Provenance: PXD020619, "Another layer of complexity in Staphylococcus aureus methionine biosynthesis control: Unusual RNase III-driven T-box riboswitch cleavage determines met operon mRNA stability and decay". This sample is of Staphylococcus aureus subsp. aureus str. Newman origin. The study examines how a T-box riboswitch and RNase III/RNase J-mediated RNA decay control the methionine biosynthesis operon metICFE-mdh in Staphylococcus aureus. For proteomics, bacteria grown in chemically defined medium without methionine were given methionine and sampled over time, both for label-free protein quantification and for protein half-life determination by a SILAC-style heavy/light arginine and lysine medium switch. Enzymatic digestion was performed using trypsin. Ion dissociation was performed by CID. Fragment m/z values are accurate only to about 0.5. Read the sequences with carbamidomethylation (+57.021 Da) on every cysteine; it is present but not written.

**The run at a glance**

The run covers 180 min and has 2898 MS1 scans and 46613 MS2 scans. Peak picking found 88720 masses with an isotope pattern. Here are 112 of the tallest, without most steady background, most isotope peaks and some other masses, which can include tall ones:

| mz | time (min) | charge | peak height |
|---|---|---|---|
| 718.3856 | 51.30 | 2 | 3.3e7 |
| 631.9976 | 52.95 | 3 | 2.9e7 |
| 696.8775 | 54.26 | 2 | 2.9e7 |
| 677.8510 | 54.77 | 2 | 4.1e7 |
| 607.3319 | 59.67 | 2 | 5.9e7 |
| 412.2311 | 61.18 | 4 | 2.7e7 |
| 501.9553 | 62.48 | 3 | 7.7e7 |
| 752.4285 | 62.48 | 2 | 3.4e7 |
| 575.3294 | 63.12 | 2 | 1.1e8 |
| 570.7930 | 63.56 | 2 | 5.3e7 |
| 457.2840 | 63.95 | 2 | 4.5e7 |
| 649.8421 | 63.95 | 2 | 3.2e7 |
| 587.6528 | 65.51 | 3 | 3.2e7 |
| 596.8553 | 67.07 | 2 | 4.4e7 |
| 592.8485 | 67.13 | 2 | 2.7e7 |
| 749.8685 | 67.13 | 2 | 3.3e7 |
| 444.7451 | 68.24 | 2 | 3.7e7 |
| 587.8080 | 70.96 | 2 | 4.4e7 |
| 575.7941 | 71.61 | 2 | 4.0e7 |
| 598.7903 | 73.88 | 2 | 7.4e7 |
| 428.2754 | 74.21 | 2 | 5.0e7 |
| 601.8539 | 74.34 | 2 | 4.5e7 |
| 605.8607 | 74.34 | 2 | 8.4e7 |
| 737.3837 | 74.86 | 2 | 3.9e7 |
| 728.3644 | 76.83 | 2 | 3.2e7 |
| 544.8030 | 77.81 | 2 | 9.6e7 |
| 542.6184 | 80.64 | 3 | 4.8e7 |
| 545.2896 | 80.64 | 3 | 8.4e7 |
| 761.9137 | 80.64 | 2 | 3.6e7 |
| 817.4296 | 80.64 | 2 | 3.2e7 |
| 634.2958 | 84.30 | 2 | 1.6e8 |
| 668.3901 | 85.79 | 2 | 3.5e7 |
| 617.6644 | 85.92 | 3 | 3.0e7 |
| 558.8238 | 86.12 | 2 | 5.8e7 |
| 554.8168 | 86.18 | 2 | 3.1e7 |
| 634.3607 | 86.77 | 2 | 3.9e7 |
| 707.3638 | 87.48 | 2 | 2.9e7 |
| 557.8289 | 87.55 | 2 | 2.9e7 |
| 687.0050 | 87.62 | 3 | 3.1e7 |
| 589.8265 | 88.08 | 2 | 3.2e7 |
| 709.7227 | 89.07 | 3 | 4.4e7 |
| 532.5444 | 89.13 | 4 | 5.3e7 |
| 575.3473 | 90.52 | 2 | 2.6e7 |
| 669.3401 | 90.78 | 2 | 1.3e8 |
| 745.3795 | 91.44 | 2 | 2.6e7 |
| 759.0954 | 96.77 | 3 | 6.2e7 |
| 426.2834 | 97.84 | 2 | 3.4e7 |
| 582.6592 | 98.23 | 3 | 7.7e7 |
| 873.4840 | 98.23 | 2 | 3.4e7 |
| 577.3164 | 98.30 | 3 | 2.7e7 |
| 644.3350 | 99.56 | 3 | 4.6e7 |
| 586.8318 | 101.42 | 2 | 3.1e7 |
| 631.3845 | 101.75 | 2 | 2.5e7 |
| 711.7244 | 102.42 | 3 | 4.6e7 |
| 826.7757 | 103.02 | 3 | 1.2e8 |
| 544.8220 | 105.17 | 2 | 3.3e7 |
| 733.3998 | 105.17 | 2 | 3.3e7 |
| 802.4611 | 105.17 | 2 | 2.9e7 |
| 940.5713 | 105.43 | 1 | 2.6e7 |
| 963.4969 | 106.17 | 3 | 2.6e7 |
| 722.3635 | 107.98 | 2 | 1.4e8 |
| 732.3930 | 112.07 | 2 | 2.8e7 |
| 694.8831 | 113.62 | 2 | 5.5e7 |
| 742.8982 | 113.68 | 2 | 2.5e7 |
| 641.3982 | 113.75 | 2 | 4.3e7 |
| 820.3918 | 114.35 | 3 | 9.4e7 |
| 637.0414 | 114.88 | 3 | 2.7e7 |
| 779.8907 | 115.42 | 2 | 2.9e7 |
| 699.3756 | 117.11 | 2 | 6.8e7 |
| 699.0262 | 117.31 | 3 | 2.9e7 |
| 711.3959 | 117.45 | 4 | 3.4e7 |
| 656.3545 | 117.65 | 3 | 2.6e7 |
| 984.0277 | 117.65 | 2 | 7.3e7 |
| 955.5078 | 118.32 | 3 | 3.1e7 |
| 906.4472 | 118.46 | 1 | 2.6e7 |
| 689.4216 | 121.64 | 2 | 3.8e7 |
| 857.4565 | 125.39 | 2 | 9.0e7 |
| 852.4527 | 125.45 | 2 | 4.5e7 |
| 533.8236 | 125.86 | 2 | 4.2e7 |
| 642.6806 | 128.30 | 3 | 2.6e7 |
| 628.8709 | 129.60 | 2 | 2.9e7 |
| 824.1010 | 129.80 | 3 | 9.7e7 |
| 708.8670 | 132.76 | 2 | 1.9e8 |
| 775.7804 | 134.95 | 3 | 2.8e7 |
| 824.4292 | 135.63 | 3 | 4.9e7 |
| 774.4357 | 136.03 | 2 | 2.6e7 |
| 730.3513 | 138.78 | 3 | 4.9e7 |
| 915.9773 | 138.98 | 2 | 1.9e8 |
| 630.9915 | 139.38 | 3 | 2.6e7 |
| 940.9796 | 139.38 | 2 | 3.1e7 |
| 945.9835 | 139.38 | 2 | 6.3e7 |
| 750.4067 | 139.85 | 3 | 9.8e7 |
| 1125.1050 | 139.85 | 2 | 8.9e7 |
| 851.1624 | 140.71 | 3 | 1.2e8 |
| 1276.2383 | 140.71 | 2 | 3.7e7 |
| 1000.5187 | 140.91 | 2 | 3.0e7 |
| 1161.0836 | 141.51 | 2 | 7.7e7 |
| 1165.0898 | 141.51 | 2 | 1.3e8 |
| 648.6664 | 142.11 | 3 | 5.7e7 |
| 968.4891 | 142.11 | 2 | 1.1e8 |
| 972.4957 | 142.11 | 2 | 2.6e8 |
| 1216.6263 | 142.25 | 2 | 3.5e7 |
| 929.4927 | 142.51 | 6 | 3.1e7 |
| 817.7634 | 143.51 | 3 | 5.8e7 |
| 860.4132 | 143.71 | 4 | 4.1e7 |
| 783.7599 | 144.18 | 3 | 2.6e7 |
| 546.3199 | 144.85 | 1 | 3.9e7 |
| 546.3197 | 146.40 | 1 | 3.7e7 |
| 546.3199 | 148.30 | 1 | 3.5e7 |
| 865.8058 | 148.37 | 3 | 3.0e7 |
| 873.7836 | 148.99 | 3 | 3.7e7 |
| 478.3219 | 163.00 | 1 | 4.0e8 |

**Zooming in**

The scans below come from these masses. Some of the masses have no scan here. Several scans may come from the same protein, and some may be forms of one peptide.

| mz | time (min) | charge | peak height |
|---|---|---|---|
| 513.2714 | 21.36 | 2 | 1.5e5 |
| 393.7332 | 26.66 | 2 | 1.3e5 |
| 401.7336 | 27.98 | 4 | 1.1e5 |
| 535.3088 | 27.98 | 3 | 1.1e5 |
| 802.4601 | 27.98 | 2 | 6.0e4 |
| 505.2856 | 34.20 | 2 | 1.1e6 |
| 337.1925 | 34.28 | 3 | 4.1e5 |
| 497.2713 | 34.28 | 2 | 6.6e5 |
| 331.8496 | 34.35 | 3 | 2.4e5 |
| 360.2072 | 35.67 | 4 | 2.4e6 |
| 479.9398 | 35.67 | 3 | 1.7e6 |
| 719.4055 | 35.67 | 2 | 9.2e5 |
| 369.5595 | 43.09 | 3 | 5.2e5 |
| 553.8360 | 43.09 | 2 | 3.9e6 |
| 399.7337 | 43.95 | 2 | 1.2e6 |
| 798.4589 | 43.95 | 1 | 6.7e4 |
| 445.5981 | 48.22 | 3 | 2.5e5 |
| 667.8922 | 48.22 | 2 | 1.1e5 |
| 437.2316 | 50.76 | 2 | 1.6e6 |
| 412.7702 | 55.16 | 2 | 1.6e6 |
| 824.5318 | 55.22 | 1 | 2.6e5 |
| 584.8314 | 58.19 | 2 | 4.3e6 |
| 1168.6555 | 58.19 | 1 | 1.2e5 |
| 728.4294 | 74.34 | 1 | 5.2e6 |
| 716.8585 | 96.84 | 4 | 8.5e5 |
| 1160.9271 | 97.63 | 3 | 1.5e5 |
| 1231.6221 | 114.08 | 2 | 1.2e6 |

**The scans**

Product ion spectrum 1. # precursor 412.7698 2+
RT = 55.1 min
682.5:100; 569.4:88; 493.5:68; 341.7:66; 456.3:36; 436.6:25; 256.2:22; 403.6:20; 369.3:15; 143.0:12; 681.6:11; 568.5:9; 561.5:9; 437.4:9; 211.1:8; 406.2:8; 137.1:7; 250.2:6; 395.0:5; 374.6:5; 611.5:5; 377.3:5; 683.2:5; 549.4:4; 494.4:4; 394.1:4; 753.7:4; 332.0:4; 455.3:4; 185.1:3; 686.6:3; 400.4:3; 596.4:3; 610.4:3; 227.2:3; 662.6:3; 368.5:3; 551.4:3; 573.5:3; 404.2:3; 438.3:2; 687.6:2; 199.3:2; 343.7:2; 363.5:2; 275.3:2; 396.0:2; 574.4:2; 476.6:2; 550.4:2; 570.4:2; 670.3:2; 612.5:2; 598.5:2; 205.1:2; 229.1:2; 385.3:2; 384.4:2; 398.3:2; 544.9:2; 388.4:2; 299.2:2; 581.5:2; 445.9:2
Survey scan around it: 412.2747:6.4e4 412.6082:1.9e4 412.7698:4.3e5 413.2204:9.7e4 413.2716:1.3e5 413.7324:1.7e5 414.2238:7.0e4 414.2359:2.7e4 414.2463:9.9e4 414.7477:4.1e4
Fragment annotation: 456.3 y4, 569.4 y5 +I, 682.5 y6 +I, 341.7 y6²⁺, 377.3 y7²⁺ +A, 143.0 b2 +AA, 137.1 y1-H2O, 256.2 y2 or b3, 369.3 y3 or b4, 403.6 prec-H2O²⁺, 570.4 y5 M+1
Assignment: AAIISLTK(+8) 99%

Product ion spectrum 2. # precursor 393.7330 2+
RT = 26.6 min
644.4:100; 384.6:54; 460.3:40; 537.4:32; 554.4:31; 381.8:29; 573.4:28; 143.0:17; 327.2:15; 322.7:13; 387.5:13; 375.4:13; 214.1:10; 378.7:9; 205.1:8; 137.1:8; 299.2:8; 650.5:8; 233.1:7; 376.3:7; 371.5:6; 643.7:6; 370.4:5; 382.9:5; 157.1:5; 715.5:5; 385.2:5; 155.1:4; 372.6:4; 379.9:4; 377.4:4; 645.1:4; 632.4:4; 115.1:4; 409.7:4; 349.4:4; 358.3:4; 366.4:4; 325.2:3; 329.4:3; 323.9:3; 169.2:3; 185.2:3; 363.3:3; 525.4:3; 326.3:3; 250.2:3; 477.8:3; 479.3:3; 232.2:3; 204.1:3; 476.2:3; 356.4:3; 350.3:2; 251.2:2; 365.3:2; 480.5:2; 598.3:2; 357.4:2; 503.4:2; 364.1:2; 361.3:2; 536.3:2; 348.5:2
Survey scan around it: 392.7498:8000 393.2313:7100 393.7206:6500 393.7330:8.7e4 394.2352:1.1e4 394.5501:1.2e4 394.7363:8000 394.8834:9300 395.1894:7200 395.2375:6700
Fragment annotation: 155.1 y1 +K(+8), 460.3 y4 +AYA, 573.4 y5 +I, 644.4 y6 +A, 322.7 y6²⁺, 715.5 y7 +A, 143.0 b2 +AA, 214.1 b3 +A, 327.2 b4 +I, 632.4 b7 +AYA, 137.1 y1-H2O, 115.1 a2, 299.2 a4, 384.6 prec-H2O²⁺
Assignment: AAAIAYAK(+8) 98%

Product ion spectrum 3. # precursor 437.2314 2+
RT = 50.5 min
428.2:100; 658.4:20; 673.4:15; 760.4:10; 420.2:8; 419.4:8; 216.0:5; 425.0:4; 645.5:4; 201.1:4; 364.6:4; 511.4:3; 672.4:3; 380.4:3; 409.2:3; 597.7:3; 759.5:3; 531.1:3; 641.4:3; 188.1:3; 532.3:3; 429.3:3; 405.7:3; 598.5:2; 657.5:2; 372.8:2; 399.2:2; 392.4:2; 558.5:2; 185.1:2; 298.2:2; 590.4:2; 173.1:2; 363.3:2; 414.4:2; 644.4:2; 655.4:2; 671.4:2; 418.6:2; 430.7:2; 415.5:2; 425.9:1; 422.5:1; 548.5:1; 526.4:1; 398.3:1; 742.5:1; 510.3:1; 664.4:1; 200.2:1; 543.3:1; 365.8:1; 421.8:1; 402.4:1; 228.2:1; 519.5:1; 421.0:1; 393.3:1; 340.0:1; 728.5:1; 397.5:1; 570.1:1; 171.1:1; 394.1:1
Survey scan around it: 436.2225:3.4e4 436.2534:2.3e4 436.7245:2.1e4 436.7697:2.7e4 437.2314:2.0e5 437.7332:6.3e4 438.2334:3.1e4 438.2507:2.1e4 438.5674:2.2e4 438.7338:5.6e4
Fragment annotation: no ion series assigned
Assignment: none found

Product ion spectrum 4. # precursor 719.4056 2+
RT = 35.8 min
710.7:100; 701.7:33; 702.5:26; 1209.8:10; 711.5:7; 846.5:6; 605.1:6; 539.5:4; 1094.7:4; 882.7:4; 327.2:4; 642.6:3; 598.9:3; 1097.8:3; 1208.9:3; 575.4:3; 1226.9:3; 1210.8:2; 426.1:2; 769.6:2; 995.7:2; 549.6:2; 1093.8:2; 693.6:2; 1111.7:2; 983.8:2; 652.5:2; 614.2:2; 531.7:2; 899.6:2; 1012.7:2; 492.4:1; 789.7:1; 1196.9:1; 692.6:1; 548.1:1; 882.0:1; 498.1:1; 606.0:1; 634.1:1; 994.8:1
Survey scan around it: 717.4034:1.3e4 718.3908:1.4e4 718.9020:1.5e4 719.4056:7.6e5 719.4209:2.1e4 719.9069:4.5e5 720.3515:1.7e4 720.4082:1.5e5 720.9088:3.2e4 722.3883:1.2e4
Fragment annotation: 327.2 y3 +DGK(+8), 426.1 y4 +V, 539.5 y5 +L, 846.5 y8 +GHI, 1097.8 y10 +NH, 549.6 y10²⁺, 598.9 y11²⁺ +V, 899.6 b8, 1111.7 b10 +LV, 1226.9 b11 +D, 642.6 b12²⁺ +G, 575.4 b5-NH3, 769.6 b7-NH3, 882.7 b8-NH3, 995.7 b9-NH3, 1093.8 b10-H2O, 1094.7 b10-NH3, 1209.8 b11-NH3, 710.7 prec-H2O²⁺, 1210.8 b11-NH3 M+1
Assignment: QLVNHGHILVDGK(+8) 99%

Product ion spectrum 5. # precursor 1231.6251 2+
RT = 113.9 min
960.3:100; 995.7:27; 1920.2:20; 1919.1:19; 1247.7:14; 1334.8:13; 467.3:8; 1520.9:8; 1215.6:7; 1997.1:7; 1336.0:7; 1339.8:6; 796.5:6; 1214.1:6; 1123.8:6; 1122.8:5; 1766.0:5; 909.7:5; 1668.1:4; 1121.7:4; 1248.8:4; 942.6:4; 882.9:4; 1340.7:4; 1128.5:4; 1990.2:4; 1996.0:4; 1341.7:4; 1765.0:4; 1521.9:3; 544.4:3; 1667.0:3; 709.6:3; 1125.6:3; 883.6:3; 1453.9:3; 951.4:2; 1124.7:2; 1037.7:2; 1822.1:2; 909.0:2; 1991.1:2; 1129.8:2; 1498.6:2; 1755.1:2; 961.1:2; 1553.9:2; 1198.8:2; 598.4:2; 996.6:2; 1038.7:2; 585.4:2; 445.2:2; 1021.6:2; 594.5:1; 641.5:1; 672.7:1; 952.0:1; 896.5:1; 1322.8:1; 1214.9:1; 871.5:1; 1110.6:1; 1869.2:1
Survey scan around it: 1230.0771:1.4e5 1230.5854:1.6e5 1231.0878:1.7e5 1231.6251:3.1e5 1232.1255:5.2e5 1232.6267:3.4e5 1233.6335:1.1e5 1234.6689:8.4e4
Fragment annotation: 467.3 y4, 709.6 y7 +GGQ, 796.5 y8 +S, 909.7 y9 +I, 1037.7 y10 +Q, 1247.7 y12 +PL, 1334.8 y13 +S, 1520.9 y14 +W, 1765.0 y16 +PF, 1822.1 y17 +G, 1919.1 y18 +P, 960.3 y18²⁺, 1990.2 y19 +A, 995.7 y19²⁺, 544.4 b5, 942.6 b9, 1128.5 b10 +W, 1215.6 b11 +S, 1553.9 b14 +PLQ, 1667.0 b15 +I, 1996.0 b19, 1110.6 b10-H2O, 1038.7 y10 M+1, 1248.8 y12 M+1, 1336.0 y13 M+1, 1521.9 y14 M+1, 1920.2 y18 M+1, 1991.1 y19 M+1
Assignment: VNCVAPGPFWSPLQISGGQPQSK(+8) 99%

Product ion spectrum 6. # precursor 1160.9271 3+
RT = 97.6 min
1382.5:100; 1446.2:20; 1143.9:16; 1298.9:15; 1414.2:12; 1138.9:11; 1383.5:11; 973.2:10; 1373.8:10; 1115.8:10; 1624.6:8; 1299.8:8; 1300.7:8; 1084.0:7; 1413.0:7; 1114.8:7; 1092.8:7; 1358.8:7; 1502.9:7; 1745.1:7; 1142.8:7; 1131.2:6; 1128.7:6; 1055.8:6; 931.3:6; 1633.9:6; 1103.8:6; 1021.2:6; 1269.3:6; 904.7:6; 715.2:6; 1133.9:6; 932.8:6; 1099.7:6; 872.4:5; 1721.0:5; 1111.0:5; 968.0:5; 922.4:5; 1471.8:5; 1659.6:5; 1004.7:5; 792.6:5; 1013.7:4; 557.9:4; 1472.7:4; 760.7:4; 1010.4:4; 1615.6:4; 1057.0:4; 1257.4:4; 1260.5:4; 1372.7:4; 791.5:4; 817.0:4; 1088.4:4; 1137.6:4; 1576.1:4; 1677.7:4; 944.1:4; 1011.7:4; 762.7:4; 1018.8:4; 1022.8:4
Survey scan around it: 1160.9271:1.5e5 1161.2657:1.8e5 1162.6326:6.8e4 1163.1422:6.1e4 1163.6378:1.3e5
Fragment annotation: 791.5 y7, 904.7 y8 +L, 1114.8 y10 +PI, 1298.9 y12 +PS, 1633.9 y15 +GYN(deam), 931.3 y17²⁺ +VQ, 1382.5 y27²⁺, 1446.2 y28²⁺ +K, 1502.9 y29²⁺ +L, 1143.9 b11, 1624.6 b31²⁺, 1013.7 b10-NH3, 1115.8 a11, 1414.2 y13 or b27²⁺, 1299.8 y12 M+1
Assignment: ALEYLKPGASITTTSSVQGYN(deam)PSPILHDYAASK 30% / ALEYLKPGASITTTSSVQ(deam)GYNPSPILHDYAASK 25%
The doubt is over which residue is modified.

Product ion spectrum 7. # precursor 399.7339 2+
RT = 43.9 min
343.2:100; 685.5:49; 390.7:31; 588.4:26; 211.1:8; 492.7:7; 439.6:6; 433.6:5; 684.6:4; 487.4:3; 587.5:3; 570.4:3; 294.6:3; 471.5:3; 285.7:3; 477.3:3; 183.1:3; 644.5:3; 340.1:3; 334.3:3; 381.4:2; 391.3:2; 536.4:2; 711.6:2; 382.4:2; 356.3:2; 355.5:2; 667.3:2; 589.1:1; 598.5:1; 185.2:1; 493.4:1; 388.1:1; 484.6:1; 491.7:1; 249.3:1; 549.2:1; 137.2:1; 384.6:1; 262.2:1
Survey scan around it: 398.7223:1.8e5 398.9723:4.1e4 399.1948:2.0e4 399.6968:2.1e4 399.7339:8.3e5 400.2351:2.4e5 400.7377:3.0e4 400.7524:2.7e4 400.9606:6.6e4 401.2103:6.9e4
Fragment annotation: 487.4 y4, 588.4 y5 +T, 685.5 y6 +P, 343.2 y6²⁺, 211.1 b2 +IP, 644.5 b6, 570.4 y5-H2O, 334.3 y6-H2O²⁺, 390.7 prec-H2O²⁺
Assignment: IPTFGQK(+8) 99%

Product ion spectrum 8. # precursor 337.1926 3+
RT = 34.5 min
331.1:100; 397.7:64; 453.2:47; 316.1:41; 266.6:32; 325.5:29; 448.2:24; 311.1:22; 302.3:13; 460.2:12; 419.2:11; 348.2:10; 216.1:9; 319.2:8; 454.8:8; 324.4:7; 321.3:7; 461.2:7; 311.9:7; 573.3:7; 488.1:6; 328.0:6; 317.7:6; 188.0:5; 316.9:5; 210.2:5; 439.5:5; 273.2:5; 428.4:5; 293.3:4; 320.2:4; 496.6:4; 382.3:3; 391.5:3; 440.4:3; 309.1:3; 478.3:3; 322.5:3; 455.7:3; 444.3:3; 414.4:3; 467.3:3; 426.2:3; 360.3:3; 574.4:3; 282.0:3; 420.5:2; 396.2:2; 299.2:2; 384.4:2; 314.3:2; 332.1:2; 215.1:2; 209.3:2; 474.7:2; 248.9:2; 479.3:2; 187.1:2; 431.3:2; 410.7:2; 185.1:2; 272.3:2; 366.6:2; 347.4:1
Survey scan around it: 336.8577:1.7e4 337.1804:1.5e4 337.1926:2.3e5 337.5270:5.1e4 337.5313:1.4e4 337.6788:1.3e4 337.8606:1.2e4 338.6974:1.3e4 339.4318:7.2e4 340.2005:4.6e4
Fragment annotation: 348.2 y3 +GK(+8)K(+8), 419.2 y4 +A, 266.6 y5²⁺ +I, 397.7 y7²⁺ +FD, 448.2 y8²⁺ +T, 216.1 b2 +NT, 478.3 b4 +FD, 460.2 b4-H2O
Assignment: NTFDIAGK(+8)K(+8) 99%

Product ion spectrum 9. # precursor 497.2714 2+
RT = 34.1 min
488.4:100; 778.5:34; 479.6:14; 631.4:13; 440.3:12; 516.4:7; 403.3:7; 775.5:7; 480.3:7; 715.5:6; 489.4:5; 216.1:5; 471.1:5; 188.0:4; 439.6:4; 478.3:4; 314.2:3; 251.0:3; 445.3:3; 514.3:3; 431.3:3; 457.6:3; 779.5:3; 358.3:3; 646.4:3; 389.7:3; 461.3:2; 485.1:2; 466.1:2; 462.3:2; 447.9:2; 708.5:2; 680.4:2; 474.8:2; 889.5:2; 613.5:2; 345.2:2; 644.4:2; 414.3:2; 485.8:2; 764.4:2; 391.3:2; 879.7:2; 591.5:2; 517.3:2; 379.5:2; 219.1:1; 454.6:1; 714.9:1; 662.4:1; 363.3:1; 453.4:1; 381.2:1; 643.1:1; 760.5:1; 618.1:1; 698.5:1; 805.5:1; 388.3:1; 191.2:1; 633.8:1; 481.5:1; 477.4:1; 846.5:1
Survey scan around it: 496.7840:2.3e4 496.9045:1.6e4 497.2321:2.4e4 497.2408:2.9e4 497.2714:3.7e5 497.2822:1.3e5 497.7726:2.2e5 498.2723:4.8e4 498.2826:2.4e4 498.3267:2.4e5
Compared with scan 8, this peptide measures about 16.03 Da lighter. Shared peaks include scan 8's b2 and b4. Moved by the same mass, divided by the ion's charge: that scan's y4 to 403.3, y8²⁺ to 440.3.
Fragment annotation: 403.3 y4, 516.4 y5 +I, 631.4 y6 +D, 778.5 y7 +F, 440.3 y8²⁺ +T, 216.1 b2 +NT, 478.3 b4 +FD, 461.3 b4-NH3, 488.4 prec-H2O²⁺, 517.3 y5 M+1, 779.5 y7 M+1
Assignment: NTFDIAGKK 99%

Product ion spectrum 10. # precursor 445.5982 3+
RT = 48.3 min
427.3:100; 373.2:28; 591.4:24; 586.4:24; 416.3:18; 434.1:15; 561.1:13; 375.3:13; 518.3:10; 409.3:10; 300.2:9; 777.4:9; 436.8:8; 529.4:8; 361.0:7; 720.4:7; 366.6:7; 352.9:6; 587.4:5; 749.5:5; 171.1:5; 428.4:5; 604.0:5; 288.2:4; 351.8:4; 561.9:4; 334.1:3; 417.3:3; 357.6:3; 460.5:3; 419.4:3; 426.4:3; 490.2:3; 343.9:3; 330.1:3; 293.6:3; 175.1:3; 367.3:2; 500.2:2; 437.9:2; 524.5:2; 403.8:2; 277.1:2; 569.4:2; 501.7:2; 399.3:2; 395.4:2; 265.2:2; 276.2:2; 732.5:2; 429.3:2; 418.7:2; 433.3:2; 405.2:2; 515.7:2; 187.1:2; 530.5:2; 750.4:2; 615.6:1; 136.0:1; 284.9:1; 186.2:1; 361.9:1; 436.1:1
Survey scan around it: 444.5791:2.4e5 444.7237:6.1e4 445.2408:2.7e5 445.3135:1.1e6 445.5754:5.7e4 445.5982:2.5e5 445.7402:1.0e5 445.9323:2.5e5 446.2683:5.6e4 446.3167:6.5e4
Fragment annotation: 175.1 y1 +R, 288.2 y2 +L, 416.3 y3 +Q, 529.4 y4 +L, 604.0 y10²⁺, 403.8 b7²⁺, 460.5 b8²⁺ +L, 375.3 y6²⁺ or b6²⁺, 586.4 y5 or b5, 417.3 y3 M+1, 530.5 y4 M+1
Assignment: KKLSEYGLQLR 99%

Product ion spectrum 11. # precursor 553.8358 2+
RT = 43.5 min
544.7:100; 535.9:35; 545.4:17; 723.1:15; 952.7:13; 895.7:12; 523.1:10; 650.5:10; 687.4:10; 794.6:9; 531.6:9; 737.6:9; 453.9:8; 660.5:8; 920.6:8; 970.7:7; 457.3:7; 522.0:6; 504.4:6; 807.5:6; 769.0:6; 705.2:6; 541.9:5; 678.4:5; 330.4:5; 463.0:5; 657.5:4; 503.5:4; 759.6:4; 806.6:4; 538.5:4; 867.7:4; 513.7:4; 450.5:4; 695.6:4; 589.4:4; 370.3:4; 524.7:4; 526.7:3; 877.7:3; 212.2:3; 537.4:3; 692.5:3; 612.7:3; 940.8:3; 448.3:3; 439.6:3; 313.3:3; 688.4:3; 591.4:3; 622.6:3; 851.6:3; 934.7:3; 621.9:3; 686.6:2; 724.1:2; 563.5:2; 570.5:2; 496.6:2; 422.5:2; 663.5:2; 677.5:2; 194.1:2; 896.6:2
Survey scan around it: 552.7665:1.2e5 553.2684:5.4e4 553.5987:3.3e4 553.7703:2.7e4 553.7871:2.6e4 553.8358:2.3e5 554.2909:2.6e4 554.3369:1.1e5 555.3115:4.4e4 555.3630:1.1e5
Fragment annotation: 212.2 y2 +GK(+8), 313.3 y3 +T, 370.3 y4 +G, 457.3 y5 +S, 570.5 y6 +L, 657.5 y7 +S, 450.5 b4, 537.4 b5 +S, 650.5 b6 +L, 737.6 b7 +S, 794.6 b8 +G, 895.7 b9 +T, 952.7 b10 +G, 877.7 b9-H2O, 934.7 b10-H2O, 422.5 a4, 544.7 prec-H2O²⁺, 896.6 b9 M+1
Assignment: R(+10)LGISLSGTGK(+8) 99%

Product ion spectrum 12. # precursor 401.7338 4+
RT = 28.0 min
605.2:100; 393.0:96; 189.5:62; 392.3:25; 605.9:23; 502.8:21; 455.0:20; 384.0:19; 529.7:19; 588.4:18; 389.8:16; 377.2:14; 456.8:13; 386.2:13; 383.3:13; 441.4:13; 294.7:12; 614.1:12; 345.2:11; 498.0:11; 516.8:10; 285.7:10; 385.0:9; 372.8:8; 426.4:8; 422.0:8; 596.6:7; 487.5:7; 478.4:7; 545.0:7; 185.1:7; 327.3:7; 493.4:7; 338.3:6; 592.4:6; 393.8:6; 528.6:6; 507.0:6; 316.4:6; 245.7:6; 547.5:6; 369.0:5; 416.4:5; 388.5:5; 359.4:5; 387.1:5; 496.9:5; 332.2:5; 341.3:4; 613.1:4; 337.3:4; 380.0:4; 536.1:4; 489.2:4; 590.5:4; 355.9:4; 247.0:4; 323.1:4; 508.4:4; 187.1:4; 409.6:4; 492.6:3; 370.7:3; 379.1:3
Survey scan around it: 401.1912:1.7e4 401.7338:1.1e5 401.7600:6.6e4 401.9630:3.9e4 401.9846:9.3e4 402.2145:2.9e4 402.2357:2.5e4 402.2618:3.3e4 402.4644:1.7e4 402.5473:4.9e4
Fragment annotation: 185.1 y1 +R(+10), 189.5 y3²⁺ +GK(+8), 493.4 y4 +D, 341.3 b3 +QLV, 614.1 b11²⁺, 441.4 b8-H2O²⁺
Assignment: QLVNHGHILVDGK(+8)R(+10) 95%

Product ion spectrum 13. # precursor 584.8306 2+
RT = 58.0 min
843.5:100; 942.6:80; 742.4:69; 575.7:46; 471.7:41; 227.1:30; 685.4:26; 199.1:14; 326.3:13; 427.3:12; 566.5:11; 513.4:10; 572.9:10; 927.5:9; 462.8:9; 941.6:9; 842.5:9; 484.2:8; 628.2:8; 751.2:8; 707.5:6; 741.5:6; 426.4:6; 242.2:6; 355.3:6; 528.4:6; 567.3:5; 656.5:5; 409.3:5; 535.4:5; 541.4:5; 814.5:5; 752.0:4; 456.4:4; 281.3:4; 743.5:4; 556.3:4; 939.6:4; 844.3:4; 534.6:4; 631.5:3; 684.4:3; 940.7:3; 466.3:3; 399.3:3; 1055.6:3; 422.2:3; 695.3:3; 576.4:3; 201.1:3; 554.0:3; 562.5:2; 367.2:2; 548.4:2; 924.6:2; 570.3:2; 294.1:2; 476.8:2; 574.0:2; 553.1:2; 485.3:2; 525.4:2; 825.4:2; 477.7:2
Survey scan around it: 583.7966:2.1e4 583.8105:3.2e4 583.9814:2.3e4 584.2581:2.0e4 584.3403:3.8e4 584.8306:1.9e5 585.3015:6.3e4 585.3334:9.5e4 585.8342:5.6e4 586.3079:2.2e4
Fragment annotation: 242.2 y2 +GR(+10), 355.3 y3 +I, 426.4 y4 +A, 513.4 y5 +S, 685.4 y7 +GD, 742.4 y8 +G, 843.5 y9 +T, 942.6 y10 +V, 471.7 y10²⁺, 1055.6 y11 +L, 227.1 b2 +IL, 326.3 b3 +V, 427.3 b4 +T, 484.2 b5 +G, 541.4 b6 +G, 656.5 b7 +D, 814.5 b9 +SA, 927.5 b10 +I, 825.4 y9-H2O, 924.6 y10-H2O, 462.8 y10-H2O²⁺, 466.3 b5-H2O, 199.1 a2, 399.3 a4, 456.4 a5, 575.7 prec-H2O²⁺, 485.3 b5 M+1
Assignment: ILVTGGDSAIGR(+10) 99%

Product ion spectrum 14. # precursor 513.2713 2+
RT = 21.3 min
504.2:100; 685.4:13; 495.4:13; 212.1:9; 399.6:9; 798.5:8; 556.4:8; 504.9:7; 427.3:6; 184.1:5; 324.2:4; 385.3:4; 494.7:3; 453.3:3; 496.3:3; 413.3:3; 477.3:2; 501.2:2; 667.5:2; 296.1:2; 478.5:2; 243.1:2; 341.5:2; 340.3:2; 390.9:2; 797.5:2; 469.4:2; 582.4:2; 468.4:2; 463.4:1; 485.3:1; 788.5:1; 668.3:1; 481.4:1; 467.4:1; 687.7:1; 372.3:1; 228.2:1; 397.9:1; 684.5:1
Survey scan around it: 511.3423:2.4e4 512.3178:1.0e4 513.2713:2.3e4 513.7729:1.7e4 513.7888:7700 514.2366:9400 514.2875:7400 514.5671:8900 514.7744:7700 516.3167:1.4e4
Fragment annotation: 340.3 y3 +GQK(+8), 427.3 y4 +S, 556.4 y5 +E, 685.4 y6 +E, 798.5 y7 +I, 399.6 y7²⁺, 667.5 y6-H2O, 324.2 b3-NH3, 453.3 b4-NH3, 504.2 prec-H2O²⁺
Assignment: QVIEESGQK(+8) 99%

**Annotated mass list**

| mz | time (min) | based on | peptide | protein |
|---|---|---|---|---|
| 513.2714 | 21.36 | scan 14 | QVIEESGQK(+8) | Oxidoreductase, short chain dehydrogenase/reductase family protein (A0A0H3KEP6) |
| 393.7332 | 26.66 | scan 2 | AAAIAYAK(+8) | Oxidoreductase, short chain dehydrogenase/reductase family protein (A0A0H3KEP6) |
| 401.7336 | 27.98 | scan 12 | QLVNHGHILVDGK(+8)R(+10) | rpsD |
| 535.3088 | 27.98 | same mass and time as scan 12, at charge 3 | QLVNHGHILVDGK(+8)R(+10) | rpsD |
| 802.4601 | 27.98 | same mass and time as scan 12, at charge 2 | QLVNHGHILVDGK(+8)R(+10) | rpsD |
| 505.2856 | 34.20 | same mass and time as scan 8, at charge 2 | NTFDIAGK(+8)K(+8) | rpsD |
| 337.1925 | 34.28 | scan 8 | NTFDIAGK(+8)K(+8) | rpsD |
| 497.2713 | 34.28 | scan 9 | NTFDIAGKK | rpsD |
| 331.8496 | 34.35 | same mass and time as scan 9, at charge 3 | NTFDIAGKK | rpsD |
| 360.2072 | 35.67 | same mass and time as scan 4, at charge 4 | QLVNHGHILVDGK(+8) | rpsD |
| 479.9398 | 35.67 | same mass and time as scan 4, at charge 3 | QLVNHGHILVDGK(+8) | rpsD |
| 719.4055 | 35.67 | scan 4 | QLVNHGHILVDGK(+8) | rpsD |
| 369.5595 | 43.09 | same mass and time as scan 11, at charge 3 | R(+10)LGISLSGTGK(+8) | rpsD |
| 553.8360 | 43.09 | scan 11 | R(+10)LGISLSGTGK(+8) | rpsD |
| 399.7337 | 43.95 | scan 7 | IPTFGQK(+8) | Oxidoreductase, short chain dehydrogenase/reductase family protein (A0A0H3KEP6) |
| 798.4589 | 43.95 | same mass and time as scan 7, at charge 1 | IPTFGQK(+8) | Oxidoreductase, short chain dehydrogenase/reductase family protein (A0A0H3KEP6) |
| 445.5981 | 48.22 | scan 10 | KKLSEYGLQLR | rpsD |
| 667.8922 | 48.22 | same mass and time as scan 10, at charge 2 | KKLSEYGLQLR | rpsD |
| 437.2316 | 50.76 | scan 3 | unknown | - |
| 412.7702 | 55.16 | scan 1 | AAIISLTK(+8) | Oxidoreductase, short chain dehydrogenase/reductase family protein (A0A0H3KEP6) |
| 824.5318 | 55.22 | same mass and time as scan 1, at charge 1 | AAIISLTK(+8) | Oxidoreductase, short chain dehydrogenase/reductase family protein (A0A0H3KEP6) |
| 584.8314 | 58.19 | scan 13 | ILVTGGDSAIGR(+10) | Oxidoreductase, short chain dehydrogenase/reductase family protein (A0A0H3KEP6) |
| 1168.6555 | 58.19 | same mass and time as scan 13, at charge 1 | ILVTGGDSAIGR(+10) | Oxidoreductase, short chain dehydrogenase/reductase family protein (A0A0H3KEP6) |
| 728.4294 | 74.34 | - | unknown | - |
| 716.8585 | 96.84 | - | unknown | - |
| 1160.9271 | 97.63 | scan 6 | ALEYLKPGASITTTSSVQGYN(deam)PSPILHDYAASK (only a guess) | Oxidoreductase, short chain dehydrogenase/reductase family protein (A0A0H3KEP6), if the peptide is right |
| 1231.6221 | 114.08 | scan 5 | VNCVAPGPFWSPLQISGGQPQSK(+8) | Oxidoreductase, short chain dehydrogenase/reductase family protein (A0A0H3KEP6) |

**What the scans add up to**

- Scans 1, 2, 5, 7, 13 and 14: 6 peptides of Oxidoreductase, short chain dehydrogenase/reductase family protein (NWMN_2229, A0A0H3KEP6). These scans cover residues 51-70, 92-100, 203-210 and 223-252 of its 293 residues. Scan 6 may belong here too.
- Scans 4, 8, 9, 10, 11 and 12: 5 peptides of Small ribosomal subunit protein uS4 (rpsD, A6QHQ3). These scans cover residues 14-24, 42-52, 70-78 and 112-125 of its 200 residues.